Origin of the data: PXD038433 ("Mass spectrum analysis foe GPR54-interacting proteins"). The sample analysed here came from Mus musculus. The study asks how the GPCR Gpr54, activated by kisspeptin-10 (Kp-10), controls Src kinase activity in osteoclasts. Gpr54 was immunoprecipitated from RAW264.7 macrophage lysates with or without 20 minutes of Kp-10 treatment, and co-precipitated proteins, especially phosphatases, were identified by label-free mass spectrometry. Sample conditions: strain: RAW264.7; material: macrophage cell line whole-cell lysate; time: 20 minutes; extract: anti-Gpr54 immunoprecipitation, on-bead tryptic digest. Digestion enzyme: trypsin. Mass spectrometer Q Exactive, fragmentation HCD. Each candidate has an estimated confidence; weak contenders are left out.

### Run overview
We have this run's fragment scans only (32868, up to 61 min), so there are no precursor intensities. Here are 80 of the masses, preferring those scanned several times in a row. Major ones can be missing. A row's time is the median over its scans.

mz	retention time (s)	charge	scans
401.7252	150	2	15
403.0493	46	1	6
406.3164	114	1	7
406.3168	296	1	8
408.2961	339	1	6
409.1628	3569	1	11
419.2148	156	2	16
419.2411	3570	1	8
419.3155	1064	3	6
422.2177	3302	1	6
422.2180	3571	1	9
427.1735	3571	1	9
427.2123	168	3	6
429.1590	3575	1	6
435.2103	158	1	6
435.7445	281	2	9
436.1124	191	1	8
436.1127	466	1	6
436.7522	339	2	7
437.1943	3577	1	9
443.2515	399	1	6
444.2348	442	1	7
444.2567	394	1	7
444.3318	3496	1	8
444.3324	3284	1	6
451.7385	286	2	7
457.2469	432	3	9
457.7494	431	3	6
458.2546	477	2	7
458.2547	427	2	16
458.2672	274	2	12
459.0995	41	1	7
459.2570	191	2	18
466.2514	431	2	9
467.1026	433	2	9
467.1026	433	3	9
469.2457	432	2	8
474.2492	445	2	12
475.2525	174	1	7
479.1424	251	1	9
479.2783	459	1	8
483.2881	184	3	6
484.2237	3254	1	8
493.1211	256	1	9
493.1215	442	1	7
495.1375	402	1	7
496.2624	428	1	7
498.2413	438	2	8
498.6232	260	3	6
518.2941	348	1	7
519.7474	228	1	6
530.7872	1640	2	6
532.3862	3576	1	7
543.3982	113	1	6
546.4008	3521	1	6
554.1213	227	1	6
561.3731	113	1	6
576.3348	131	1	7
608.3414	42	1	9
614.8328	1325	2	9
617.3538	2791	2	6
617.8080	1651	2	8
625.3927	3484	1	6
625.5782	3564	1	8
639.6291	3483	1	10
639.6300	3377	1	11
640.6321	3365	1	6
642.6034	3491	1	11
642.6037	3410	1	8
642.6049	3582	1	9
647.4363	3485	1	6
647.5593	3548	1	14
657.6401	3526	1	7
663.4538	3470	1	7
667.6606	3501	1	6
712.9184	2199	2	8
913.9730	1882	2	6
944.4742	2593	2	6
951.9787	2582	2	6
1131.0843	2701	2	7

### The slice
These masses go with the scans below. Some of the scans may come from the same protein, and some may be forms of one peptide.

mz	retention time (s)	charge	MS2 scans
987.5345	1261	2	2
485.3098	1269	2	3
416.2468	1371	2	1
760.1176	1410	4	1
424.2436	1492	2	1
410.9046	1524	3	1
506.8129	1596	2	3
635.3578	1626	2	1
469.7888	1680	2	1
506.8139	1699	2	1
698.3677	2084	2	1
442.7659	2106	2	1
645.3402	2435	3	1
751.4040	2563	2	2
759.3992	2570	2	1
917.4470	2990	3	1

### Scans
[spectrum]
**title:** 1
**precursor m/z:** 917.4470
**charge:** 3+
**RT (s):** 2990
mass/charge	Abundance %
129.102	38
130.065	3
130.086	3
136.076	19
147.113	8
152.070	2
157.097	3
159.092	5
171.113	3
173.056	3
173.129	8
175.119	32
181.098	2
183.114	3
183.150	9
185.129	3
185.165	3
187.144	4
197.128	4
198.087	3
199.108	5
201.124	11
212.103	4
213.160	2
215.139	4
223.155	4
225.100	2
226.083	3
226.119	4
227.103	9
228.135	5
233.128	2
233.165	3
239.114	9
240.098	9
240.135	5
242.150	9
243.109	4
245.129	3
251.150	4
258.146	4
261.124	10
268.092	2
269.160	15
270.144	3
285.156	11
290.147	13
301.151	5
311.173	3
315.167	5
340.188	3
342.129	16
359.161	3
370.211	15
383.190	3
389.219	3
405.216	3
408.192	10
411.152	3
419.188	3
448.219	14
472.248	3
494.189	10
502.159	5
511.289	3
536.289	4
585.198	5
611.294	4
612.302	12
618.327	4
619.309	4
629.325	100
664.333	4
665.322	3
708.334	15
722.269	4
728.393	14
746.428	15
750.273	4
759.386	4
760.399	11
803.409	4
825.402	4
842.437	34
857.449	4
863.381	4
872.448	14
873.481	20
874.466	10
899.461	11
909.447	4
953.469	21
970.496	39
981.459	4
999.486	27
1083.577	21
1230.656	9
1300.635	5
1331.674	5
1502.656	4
Best hit: [+43.0058]-EKPYFPIPEDC[+57.0215]TFIQNVPLEDR [possible] / EK[+43.0058]PYFPIPEDC[+57.0215]TFIQNVPLEDR [unlikely]
From: Heterogeneous nuclear ribonucleoprotein U (Hnrnpu, Q8VEK3), if the peptide is right
Fragment annotation, assuming the first: 136.08 (Y immonium), 173.06 (b1), 175.12 (y1), 197.13 (internal VP), 199.11 (internal PE-CO), 227.10 (internal PE), 233.13 (internal PY-CO), 242.15 (internal IQ), 243.11 (internal QN), 245.13 (internal FP), 261.12 (internal PY), 290.15 (y2), 301.15 (b2), 311.17 (internal NVP), 315.17 (y5^2+), 340.19 (internal IPE), 342.13 (internal PED), 370.21 (a3), 389.22 (internal KPY), 408.19 (internal PYF), 419.19 (y3), 502.16 (internal PEDC[+57.0215]), 536.29 (internal KPYF), 612.30 (y5-NH3), 618.33 (internal PYFPI), 629.33 (y5), 708.33 (b5), 728.39 (y6), 750.27 (internal PEDC[+57.0215]TF), 825.40 (y7-NH3), 842.44 (y7), 953.47 (y8-NH3), 970.50 (y8), 1083.58 (y9), 1230.66 (y10), 1502.66 (b12-H2O)

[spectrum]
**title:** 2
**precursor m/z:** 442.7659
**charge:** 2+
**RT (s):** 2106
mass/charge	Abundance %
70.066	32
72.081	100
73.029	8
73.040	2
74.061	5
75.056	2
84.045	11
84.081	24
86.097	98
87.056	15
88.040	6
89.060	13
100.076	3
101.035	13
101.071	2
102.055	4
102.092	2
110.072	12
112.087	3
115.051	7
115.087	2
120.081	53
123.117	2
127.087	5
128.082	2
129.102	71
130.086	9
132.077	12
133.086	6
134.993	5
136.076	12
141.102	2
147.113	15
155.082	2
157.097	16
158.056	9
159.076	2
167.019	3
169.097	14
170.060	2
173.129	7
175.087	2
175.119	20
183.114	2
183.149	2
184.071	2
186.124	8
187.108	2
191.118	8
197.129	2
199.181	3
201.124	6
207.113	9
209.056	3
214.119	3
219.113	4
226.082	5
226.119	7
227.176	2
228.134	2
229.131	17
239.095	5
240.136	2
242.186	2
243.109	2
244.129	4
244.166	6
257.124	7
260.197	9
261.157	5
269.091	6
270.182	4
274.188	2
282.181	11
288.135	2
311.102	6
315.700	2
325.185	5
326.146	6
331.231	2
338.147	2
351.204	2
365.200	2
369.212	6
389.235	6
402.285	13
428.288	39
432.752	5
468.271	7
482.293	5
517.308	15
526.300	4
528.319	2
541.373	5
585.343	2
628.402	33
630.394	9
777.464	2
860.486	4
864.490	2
Best hit: [+43.0058]-GGVSLPALK [likely]
From: Histone H1.5 (H1-5, P43276), if the peptide is right
Fragment annotation: 70.07 (P immonium), 72.08 (V immonium), 73.04 (a1), 84.08 (K-NH3 immonium), 86.10 (L/I immonium), 101.04 (b1), 129.10 (y1-H2O), 130.09 (y1-NH3), 141.10 (internal PA-CO), 147.11 (y1), 157.10 (internal GV), 158.06 (b2), 169.10 (internal PA), 173.13 (internal SL-CO), 183.11 (internal SL-H2O), 187.11 (internal VS), 201.12 (internal SL), 226.12 (internal GVS-H2O), 229.13 (a3), 242.19 (y2-H2O), 244.13 (internal GVS), 257.12 (b3), 260.20 (y2), 282.18 (internal LPA), 326.15 (b4-H2O), 331.23 (y3), 369.21 (internal SLPA), 428.29 (y4), 541.37 (y5), 628.40 (y6)

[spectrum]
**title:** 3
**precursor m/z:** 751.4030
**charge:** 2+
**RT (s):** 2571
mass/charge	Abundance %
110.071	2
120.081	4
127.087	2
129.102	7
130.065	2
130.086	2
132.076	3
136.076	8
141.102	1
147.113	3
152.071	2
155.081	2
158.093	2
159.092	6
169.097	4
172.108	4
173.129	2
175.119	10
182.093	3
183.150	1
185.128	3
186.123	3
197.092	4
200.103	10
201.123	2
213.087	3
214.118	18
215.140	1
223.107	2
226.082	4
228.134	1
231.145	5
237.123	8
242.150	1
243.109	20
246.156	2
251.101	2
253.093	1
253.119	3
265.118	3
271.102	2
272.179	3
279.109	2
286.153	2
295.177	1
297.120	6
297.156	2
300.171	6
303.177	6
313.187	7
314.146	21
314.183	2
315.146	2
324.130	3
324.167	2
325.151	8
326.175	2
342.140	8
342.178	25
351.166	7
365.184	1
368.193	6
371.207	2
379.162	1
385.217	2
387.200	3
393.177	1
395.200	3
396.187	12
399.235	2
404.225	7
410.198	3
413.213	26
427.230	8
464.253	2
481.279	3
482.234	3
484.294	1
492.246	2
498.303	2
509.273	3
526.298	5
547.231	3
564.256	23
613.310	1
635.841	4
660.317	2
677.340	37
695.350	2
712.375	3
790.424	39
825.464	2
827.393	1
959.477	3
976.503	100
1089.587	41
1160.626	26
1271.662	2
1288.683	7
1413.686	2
Best hit: VNQAIWLLC[+57.0215]TGAR [confident]
From: Small ribosomal subunit protein uS7 (Rps5, P97461)
Fragment annotation: 158.09 (y1-NH3), 159.09 (W immonium), 172.11 (internal QA-CO), 175.12 (y1), 185.13 (internal AI), 186.12 (a2), 197.09 (b2-NH3), 200.10 (internal QA), 214.12 (b2), 243.11 (internal NQ), 246.16 (y2), 286.15 (y3-NH3), 300.17 (internal IW), 303.18 (y3), 313.19 (internal QAI), 314.15 (internal NQA), 314.18 (a3), 324.17 (b3-H2O), 325.15 (b3-NH3), 342.18 (b3), 371.21 (internal AIW), 385.22 (a4), 387.20 (y4-NH3), 395.20 (b4-H2O), 396.19 (b4-NH3), 404.23 (y4), 413.21 (b4), 427.23 (internal NQAI), 484.29 (internal AIWL), 498.30 (a5), 509.27 (b5-NH3), 526.30 (b5), 547.23 (y5-NH3), 564.26 (y5), 635.84 (y11-H2O^2+), 660.32 (y6-NH3), 677.34 (y6), 695.35 (b6-NH3), 712.38 (b6), 790.42 (y7), 825.46 (b7), 959.48 (y8-NH3), 976.50 (y8), 1089.59 (y9), 1160.63 (y10), 1271.66 (y11-NH3), 1288.68 (y11)

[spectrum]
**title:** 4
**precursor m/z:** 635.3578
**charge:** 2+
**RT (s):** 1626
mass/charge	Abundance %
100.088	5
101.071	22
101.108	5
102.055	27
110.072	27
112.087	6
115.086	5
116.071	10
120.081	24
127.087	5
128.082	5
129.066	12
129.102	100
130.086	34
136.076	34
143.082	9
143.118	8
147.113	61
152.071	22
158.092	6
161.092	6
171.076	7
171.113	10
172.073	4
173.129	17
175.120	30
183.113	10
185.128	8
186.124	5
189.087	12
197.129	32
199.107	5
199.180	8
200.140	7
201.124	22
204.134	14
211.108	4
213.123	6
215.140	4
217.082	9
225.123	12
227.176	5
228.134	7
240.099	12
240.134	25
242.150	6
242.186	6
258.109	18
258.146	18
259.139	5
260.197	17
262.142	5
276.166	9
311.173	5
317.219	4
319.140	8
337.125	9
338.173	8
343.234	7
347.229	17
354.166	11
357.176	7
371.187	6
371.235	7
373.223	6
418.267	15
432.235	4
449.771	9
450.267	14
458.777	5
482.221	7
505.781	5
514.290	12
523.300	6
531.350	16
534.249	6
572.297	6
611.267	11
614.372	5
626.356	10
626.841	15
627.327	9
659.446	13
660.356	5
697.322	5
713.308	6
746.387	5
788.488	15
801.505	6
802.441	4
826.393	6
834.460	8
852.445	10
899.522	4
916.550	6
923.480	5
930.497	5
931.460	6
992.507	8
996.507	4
Best hit: [-17.0265]-QIEQEKLASLK [confident]
From: Serine/arginine repetitive matrix protein 1 (Srrm1, Q52KI8)
Fragment annotation: 101.07 (Q immonium), 101.11 (K immonium), 102.06 (E immonium), 129.10 (y1-H2O), 130.09 (y1-NH3), 147.11 (y1), 197.13 (a2), 225.12 (b2), 242.19 (y2-H2O), 260.20 (y2), 347.23 (y3), 354.17 (b3), 418.27 (y4), 449.77 (y8-H2O^2+), 450.27 (y8-NH3^2+), 458.78 (y8^2+), 482.22 (b4), 514.29 (y9-H2O^2+), 523.30 (y9^2+), 531.35 (y5), 611.27 (b5), 626.36 (parent-H2O^2+), 626.84 (parent-NH3^2+), 659.45 (y6), 788.49 (y7), 852.45 (b7), 899.52 (y8-NH3), 916.55 (y8), 923.48 (b8), 992.51 (b9-H2O)

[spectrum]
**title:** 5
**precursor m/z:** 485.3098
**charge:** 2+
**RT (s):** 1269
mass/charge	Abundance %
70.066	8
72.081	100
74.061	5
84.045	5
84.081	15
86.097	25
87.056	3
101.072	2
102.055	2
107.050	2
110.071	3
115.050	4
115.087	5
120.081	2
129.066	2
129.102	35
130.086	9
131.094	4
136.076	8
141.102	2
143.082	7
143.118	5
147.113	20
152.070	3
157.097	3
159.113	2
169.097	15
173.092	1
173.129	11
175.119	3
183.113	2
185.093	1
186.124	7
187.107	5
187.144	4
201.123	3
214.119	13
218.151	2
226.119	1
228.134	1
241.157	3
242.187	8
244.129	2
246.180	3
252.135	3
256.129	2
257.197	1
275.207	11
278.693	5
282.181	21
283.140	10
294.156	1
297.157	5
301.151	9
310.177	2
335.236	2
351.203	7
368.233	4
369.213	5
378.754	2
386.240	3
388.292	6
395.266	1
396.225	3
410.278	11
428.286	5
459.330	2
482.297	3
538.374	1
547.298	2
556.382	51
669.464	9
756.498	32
Best hit: GGVSLPALKK [confident]
From: Histone H1.5 (H1-5, P43276)
Fragment annotation: 70.07 (P immonium), 72.08 (V immonium), 84.08 (K-NH3 immonium), 86.10 (L/I immonium), 87.06 (a2), 115.05 (b2), 129.10 (y1-H2O), 130.09 (y1-NH3), 141.10 (internal PA-CO), 147.11 (y1), 157.10 (internal GV), 159.11 (internal VS-CO), 169.10 (internal PA), 173.13 (internal SL-CO), 183.11 (internal SL-H2O), 186.12 (a3), 187.11 (internal VS), 201.12 (internal SL), 214.12 (b3), 226.12 (internal GVS-H2O), 242.19 (internal LK), 244.13 (internal GVS), 257.20 (y2-H2O), 275.21 (y2), 278.69 (y5^2+), 282.18 (internal LPA), 283.14 (b4-H2O), 301.15 (b4), 335.24 (y6^2+), 369.21 (internal SLPA), 378.75 (y7^2+), 388.29 (y3), 395.27 (internal LPAL), 396.23 (b5-H2O), 410.28 (internal PALK), 428.29 (y8^2+), 459.33 (y4), 556.38 (y5), 669.46 (y6), 756.50 (y7)

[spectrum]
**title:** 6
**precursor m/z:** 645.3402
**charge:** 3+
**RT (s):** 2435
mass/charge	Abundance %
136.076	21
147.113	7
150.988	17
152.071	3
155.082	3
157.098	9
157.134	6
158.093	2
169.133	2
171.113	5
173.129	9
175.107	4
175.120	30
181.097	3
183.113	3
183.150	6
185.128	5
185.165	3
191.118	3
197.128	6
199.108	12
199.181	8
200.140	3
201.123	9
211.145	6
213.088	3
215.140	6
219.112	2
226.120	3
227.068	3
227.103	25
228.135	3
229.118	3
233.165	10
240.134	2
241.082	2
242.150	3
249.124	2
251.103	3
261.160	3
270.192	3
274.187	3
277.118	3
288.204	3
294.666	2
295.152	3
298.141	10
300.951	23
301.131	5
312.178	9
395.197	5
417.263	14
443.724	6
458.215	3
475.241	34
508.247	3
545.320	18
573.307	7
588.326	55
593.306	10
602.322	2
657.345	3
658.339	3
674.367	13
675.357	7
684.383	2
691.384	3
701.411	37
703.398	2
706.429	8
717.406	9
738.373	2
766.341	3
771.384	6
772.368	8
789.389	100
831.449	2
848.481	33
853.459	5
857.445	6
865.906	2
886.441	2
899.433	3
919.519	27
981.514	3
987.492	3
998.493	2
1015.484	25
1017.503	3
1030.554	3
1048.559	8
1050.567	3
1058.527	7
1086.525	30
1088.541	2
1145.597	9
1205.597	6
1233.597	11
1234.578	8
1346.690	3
Best hit: RLFQEDPEAFLLYHR [confident]
From: Ribosomal RNA-processing protein 8 (Rrp8, Q9DB85)
Fragment annotation: 136.08 (Y immonium), 158.09 (y1-NH3), 175.12 (y1), 191.12 (internal AF-CO), 199.11 (internal PE-CO), 213.09 (internal DP), 219.11 (internal AF), 227.10 (internal PE), 233.17 (internal LF-CO), 261.16 (internal LF), 270.19 (b2), 294.67 (y4^2+), 295.15 (y2-NH3), 298.14 (internal PEA), 301.13 (internal YH), 312.18 (y2), 395.20 (b6^2+), 417.26 (b3), 443.72 (b7^2+), 458.22 (y3-NH3), 475.24 (y3), 508.25 (b8^2+), 545.32 (b4), 573.31 (y9^2+), 588.33 (y4), 593.31 (y14^3+), 674.37 (b5), 684.38 (y5-NH3), 701.41 (y5), 771.38 (b6-H2O), 772.37 (b6-NH3), 789.39 (b6), 831.45 (y6-NH3), 848.48 (y6), 886.44 (b7), 919.52 (y7), 987.49 (a8), 1015.48 (b8), 1030.55 (y8-H2O), 1048.56 (y8), 1058.53 (a9), 1086.53 (b9), 1145.60 (y9), 1205.60 (a10), 1233.60 (b10), 1346.69 (b11)

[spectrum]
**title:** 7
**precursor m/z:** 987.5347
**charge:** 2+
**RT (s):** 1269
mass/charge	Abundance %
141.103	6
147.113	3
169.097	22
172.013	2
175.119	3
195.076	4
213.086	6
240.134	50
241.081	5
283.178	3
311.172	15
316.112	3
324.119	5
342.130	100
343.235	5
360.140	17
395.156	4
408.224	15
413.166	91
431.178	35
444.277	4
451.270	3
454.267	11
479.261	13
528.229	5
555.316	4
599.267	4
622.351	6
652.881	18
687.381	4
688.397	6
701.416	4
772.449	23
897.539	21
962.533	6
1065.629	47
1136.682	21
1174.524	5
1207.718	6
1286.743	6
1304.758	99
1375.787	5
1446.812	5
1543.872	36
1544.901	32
Best hit: [+42.0106]-SETAPAAPAAPAPVEKTPVK [confident]
From: Histone H1.3 (H1-3, P43277)
Fragment annotation: 141.10 (internal AP-CO), 147.11 (y1), 169.10 (internal AP), 240.13 (internal APA), 241.08 (b2-H2O), 311.17 (internal APAA), 342.13 (b3-H2O), 343.24 (y3), 360.14 (b3), 408.22 (internal PAAPA), 413.17 (b4-H2O), 431.18 (b4), 444.28 (y4), 454.27 (internal PVEK), 479.26 (internal PAAPAA), 528.23 (b5), 555.32 (internal PVEKT), 599.27 (b6), 622.35 (internal PAPVEK), 652.88 (y13^2+), 688.40 (y14^2+), 701.42 (y6), 772.45 (y16^2+), 897.54 (y8), 1065.63 (y10), 1136.68 (y11), 1207.72 (y12), 1286.74 (y13-H2O), 1304.76 (y13), 1375.79 (y14), 1446.81 (y15), 1543.87 (y16)

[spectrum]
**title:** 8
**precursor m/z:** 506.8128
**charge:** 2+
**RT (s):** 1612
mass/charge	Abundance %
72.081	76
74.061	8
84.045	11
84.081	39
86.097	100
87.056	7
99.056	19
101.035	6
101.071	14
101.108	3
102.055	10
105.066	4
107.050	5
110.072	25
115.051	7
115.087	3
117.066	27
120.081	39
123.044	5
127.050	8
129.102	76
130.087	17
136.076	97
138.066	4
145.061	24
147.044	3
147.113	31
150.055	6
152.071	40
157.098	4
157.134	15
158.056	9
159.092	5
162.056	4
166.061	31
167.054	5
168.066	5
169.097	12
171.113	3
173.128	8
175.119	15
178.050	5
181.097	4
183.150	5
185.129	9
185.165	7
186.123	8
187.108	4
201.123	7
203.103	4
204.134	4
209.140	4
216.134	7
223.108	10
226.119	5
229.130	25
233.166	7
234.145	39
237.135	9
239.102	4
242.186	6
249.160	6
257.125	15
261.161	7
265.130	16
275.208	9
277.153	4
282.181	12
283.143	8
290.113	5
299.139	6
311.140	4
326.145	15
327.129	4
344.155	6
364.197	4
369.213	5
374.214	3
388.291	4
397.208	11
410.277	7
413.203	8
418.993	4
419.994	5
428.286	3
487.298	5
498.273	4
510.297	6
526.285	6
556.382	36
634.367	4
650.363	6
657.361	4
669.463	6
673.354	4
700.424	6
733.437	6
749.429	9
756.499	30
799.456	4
Compared with scan 5, this peptide measures about 43.01 Da heavier. Recurring here: scan 5's y1, y2, y3, y5, y6, y7 and y8^2+. Moved by the same mass: scan 5's b2 to 158.06, b3 to 257.13, b4 to 344.16.
Best hit: [+43.0058]-GGVSLPALKK [likely]
From: Histone H1.5 (H1-5, P43276), if the peptide is right
Fragment annotation: 72.08 (V immonium), 84.08 (K-NH3 immonium), 86.10 (L/I immonium), 101.04 (b1), 101.11 (K immonium), 129.10 (y1-H2O), 130.09 (y1-NH3), 147.11 (y1), 158.06 (b2), 229.13 (a3), 257.13 (b3), 275.21 (y2), 282.18 (internal LPA), 326.15 (b4-H2O), 344.16 (b4), 369.21 (internal SLPA), 388.29 (y3), 410.28 (internal PALK), 428.29 (y8^2+), 556.38 (y5), 669.46 (y6), 756.50 (y7)

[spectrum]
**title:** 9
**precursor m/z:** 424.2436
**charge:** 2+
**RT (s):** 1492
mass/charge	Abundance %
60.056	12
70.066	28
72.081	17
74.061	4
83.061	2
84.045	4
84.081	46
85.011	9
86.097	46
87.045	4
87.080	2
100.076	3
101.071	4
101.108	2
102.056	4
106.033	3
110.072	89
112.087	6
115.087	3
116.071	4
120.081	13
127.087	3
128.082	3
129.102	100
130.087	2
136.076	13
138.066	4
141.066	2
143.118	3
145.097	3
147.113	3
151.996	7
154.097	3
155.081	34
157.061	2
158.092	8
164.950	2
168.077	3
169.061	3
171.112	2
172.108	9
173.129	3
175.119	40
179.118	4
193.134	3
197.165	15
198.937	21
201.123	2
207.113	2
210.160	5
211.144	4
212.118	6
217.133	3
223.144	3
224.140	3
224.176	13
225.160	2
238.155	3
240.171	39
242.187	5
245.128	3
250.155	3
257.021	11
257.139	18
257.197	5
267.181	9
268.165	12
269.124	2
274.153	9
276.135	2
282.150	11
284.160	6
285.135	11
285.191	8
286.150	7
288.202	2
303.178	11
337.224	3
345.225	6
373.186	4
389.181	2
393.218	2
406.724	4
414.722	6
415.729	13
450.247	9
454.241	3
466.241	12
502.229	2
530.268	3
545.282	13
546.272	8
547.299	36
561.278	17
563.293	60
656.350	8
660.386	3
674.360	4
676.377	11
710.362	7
Best hit: VGKPM[+31.9898]RK [likely]
From: Nuclear receptor coactivator 7 (Ncoa7, Q6DFV7) (or a close relative), if the peptide is right
Fragment annotation: 70.07 (P immonium), 72.08 (V immonium), 84.08 (K-NH3 immonium), 101.11 (K immonium), 112.09 (R-NH3 immonium), 129.10 (a2), 130.09 (y1-NH3), 147.11 (y1), 257.20 (a3), 267.18 (b3-H2O), 268.17 (b3-NH3), 282.15 (y4^2+), 285.19 (b3), 389.18 (internal KPM[+31.9898]), 415.73 (parent-NH3^2+), 466.24 (y3), 545.28 (b5), 546.27 (y4-NH3), 563.29 (y4), 674.36 (y5-NH3)

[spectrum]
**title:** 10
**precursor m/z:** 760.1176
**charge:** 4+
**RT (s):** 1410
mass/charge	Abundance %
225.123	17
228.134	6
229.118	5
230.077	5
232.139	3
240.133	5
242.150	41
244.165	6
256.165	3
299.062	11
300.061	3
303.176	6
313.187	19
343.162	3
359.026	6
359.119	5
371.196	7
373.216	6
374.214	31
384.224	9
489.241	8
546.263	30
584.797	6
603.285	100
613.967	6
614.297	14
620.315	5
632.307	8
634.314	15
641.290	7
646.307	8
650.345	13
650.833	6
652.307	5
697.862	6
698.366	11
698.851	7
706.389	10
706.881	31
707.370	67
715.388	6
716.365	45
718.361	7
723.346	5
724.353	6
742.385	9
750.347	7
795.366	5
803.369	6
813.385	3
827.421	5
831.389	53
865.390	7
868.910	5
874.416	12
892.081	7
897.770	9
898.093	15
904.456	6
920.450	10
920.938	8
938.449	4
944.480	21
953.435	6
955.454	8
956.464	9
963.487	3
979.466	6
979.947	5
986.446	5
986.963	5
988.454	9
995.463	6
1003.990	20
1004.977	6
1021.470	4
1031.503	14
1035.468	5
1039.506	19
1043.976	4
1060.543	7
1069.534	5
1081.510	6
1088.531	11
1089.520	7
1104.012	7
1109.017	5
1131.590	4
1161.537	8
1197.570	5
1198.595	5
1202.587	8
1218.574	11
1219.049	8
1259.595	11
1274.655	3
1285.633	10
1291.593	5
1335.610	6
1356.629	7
Best hit: no reliable match

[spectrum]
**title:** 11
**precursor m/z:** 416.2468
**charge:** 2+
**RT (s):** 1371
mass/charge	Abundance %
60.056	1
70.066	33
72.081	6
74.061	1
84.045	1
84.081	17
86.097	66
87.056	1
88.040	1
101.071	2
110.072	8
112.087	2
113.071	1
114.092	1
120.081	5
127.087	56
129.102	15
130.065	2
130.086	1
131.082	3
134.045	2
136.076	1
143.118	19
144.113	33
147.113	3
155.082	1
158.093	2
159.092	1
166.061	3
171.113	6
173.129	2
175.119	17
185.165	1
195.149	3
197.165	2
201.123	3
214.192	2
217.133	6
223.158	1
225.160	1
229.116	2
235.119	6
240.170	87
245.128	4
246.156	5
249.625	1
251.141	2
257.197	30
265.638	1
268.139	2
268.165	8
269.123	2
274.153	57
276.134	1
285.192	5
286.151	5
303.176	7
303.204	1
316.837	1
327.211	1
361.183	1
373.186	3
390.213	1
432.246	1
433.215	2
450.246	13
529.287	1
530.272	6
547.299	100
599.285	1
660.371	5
Best hit: VGKPM[+15.9949]RK [likely]
From: Nuclear receptor coactivator 7 (Ncoa7, Q6DFV7) (or a close relative), if the peptide is right
Fragment annotation: 70.07 (P immonium), 72.08 (V immonium), 84.08 (K-NH3 immonium), 112.09 (R-NH3 immonium), 129.10 (a2), 130.09 (y1-NH3), 147.11 (y1), 257.20 (a3), 265.64 (y4-NH3^2+), 268.17 (b3-NH3), 274.15 (y4^2+), 285.19 (b3), 373.19 (internal KPM[+15.9949]), 433.22 (y3-NH3), 450.25 (y3), 529.29 (b5), 530.27 (y4-NH3), 547.30 (y4)

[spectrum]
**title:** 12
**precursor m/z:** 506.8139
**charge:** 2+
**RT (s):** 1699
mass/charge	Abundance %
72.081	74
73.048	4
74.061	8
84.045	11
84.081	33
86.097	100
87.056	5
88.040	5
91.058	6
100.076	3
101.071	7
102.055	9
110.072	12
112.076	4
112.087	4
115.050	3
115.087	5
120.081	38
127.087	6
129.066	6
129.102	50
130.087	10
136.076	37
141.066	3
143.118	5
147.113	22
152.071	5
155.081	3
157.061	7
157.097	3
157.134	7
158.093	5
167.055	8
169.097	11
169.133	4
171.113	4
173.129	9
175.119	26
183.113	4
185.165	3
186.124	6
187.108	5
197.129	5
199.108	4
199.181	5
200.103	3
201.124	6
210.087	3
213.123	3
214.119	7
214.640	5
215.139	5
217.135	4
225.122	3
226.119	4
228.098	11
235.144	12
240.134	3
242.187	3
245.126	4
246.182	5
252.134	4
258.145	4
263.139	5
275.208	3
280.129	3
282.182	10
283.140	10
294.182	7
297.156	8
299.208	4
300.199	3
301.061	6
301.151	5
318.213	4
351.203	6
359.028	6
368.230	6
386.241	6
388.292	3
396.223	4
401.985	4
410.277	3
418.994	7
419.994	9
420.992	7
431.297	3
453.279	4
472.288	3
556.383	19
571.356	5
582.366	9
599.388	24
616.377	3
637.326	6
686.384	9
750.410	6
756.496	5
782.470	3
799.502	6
Relative to scan 5, this peptide measures about 43.01 Da heavier. Recurring here: scan 5's b2, b3, b4 and y1. Shifted by that mass, divided by the ion's charge: scan 5's y2 to 318.21, y3 to 431.30, y5 to 599.39, y5^2+ to 300.20, y7 to 799.50.
Best hit: GGVSLPALK[+43.0058]K [probable]
From: Histone H1.5 (H1-5, P43276)
Fragment annotation: 72.08 (V immonium), 84.08 (K-NH3 immonium), 86.10 (L/I immonium), 87.06 (a2), 115.05 (b2), 129.10 (y1-H2O), 130.09 (y1-NH3), 147.11 (y1), 186.12 (a3), 214.12 (b3), 282.18 (internal LPA), 283.14 (b4-H2O), 300.20 (y5^2+), 301.15 (b4), 318.21 (y2), 396.22 (b5-H2O), 431.30 (y3), 453.28 (internal PALK[+43.0058]), 582.37 (y5-NH3), 599.39 (y5), 782.47 (y7-NH3), 799.50 (y7)

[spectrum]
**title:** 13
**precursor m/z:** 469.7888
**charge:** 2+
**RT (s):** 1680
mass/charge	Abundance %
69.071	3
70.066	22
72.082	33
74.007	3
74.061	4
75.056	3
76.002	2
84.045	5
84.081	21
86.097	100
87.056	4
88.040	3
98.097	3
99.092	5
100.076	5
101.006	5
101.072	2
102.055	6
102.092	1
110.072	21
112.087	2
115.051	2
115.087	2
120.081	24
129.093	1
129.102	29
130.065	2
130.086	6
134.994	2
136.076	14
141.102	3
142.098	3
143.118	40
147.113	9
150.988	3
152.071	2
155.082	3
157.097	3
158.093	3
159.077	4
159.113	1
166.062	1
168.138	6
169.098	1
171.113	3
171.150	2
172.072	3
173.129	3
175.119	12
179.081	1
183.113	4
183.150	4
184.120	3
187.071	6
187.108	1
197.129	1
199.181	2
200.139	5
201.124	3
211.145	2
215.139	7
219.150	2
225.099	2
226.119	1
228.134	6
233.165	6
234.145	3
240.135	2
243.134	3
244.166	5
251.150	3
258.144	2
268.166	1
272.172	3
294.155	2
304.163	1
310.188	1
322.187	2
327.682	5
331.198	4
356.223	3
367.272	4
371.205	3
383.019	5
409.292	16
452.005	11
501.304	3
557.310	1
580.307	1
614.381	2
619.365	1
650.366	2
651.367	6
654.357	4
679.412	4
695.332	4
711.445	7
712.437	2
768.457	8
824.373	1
Best hit: unassigned

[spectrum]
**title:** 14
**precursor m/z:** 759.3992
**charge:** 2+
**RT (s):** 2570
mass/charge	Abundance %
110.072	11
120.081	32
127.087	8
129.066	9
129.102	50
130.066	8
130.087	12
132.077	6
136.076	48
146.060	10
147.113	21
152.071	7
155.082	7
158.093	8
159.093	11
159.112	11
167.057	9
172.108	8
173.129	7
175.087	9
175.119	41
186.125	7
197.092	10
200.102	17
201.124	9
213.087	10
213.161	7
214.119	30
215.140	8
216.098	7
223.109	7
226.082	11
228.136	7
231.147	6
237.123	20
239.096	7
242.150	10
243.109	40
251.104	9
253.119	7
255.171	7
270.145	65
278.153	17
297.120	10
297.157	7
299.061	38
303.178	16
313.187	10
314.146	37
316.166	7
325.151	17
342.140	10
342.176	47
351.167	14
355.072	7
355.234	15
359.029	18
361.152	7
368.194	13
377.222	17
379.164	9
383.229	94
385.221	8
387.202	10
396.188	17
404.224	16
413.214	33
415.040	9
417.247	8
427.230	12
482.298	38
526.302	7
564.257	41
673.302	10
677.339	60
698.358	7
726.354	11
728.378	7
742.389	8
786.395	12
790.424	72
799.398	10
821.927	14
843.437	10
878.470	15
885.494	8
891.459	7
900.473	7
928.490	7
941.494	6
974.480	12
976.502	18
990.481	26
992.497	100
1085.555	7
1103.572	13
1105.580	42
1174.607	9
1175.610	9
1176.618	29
Compared with scan 3, this peptide measures about 15.99 Da heavier. Shared peaks include scan 3's b4, b5, y1, y3, y4, y5, y6 and y7. Shifted by that mass: scan 3's b6 to 728.38, y8 to 992.50, y9 to 1105.58, y10 to 1176.62.
Best hit: VNQAIW[+15.9949]LLC[+57.0215]TGAR [probable]
From: Small ribosomal subunit protein uS7 (Rps5, P97461)
Fragment annotation: 158.09 (y1-NH3), 159.09 (W immonium), 175.12 (y1), 186.13 (a2), 197.09 (b2-NH3), 214.12 (b2), 303.18 (y3), 313.19 (internal QAI), 314.15 (internal NQA), 325.15 (b3-NH3), 342.18 (b3), 385.22 (a4), 387.20 (y4-NH3), 396.19 (b4-NH3), 404.22 (y4), 413.21 (b4), 427.23 (internal NQAI), 526.30 (b5), 564.26 (y5), 677.34 (y6), 728.38 (b6), 790.42 (y7), 974.48 (y8-H2O), 992.50 (y8), 1105.58 (y9), 1176.62 (y10)

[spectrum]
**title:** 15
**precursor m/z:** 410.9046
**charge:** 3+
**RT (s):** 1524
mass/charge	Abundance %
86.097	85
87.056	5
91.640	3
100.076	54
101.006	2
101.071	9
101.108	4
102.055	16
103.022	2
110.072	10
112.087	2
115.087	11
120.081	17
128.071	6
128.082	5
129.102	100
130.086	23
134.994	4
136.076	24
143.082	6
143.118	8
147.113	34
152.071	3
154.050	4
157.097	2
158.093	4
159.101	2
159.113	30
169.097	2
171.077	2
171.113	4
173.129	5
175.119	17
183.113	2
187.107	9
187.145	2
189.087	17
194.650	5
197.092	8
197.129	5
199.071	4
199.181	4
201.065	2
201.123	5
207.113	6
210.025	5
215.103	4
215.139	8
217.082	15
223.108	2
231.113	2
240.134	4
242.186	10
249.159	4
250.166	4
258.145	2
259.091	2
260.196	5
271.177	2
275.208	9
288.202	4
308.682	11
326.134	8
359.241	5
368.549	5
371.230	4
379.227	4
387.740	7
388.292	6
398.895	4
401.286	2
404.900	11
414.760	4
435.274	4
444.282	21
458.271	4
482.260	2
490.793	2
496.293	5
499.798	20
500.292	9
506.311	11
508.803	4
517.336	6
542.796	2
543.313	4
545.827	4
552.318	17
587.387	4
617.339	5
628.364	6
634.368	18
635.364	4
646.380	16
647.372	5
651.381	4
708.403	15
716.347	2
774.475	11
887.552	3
Best hit: [+27.9949]-VSELKEELKK [probable]
From: Heterogeneous nuclear ribonucleoprotein U (Hnrnpu, Q8VEK3)
Fragment annotation: 86.10 (L/I immonium), 100.08 (a1), 101.11 (K immonium), 102.06 (E immonium), 128.07 (b1), 129.10 (y1-H2O), 130.09 (y1-NH3), 147.11 (y1), 187.11 (a2), 189.09 (internal SE-CO), 194.65 (y3^2+), 197.09 (b2-H2O), 199.07 (internal SE-H2O), 215.10 (b2), 217.08 (internal SE), 240.13 (internal KE-H2O), 242.19 (internal LK), 250.17 (y4-H2O^2+), 258.15 (internal KE), 259.09 (internal EE), 275.21 (y2), 326.13 (b3-H2O), 368.55 (y9^3+), 371.23 (internal ELK), 379.23 (y6-NH3^2+), 387.74 (y6^2+), 388.29 (y3), 404.90 (parent-H2O^3+), 435.27 (y7-H2O^2+), 444.28 (y7^2+), 499.80 (y8-H2O^2+), 500.29 (y8-NH3^2+), 508.80 (y8^2+), 517.34 (y4), 542.80 (b9^2+), 543.31 (y9-H2O^2+), 552.32 (y9^2+), 628.36 (y5-H2O), 646.38 (y5), 774.48 (y6), 887.55 (y7)

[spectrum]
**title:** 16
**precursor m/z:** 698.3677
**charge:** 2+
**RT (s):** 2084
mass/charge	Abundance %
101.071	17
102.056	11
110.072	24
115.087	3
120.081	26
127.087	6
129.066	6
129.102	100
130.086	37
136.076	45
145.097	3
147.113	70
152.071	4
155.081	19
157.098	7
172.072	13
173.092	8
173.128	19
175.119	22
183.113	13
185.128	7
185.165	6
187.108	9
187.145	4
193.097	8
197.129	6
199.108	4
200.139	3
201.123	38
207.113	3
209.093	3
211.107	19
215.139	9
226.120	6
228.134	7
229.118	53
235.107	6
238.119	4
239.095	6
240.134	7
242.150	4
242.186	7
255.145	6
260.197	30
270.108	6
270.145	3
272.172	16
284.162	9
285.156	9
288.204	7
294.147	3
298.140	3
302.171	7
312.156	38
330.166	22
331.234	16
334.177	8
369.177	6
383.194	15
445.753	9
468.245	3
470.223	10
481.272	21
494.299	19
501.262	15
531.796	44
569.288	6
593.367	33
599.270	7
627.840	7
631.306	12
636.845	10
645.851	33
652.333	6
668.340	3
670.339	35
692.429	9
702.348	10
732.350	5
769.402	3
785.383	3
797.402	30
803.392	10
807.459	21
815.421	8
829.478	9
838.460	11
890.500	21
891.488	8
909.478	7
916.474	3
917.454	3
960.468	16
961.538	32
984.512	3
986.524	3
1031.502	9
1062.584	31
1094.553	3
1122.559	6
Best hit: not identified

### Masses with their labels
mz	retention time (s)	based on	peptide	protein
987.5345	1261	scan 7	[+42.0106]-SETAPAAPAAPAPVEKTPVK	H1-3
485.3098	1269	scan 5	GGVSLPALKK	H1-5
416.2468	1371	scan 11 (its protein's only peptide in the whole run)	VGKPM[+15.9949]RK (uncertain)	Ncoa7 (or a close relative), if the peptide is right (rests on one peptide)
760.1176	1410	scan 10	unknown	-
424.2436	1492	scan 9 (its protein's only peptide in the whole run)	VGKPM[+31.9898]RK (uncertain)	Ncoa7 (or a close relative), if the peptide is right (rests on one peptide)
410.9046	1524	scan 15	[+27.9949]-VSELKEELKK	Hnrnpu
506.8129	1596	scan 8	[+43.0058]-GGVSLPALKK (uncertain)	H1-5, if the peptide is right
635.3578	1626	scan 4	[-17.0265]-QIEQEKLASLK	Srrm1
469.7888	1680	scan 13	unknown	-
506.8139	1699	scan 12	GGVSLPALK[+43.0058]K	H1-5
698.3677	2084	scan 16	unknown	-
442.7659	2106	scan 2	[+43.0058]-GGVSLPALK (uncertain)	H1-5, if the peptide is right
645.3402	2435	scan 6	RLFQEDPEAFLLYHR	Rrp8
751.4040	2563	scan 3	VNQAIWLLC[+57.0215]TGAR	Rps5
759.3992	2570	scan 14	VNQAIW[+15.9949]LLC[+57.0215]TGAR	Rps5
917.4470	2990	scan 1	[+43.0058]-EKPYFPIPEDC[+57.0215]TFIQNVPLEDR (uncertain)	Hnrnpu, if the peptide is right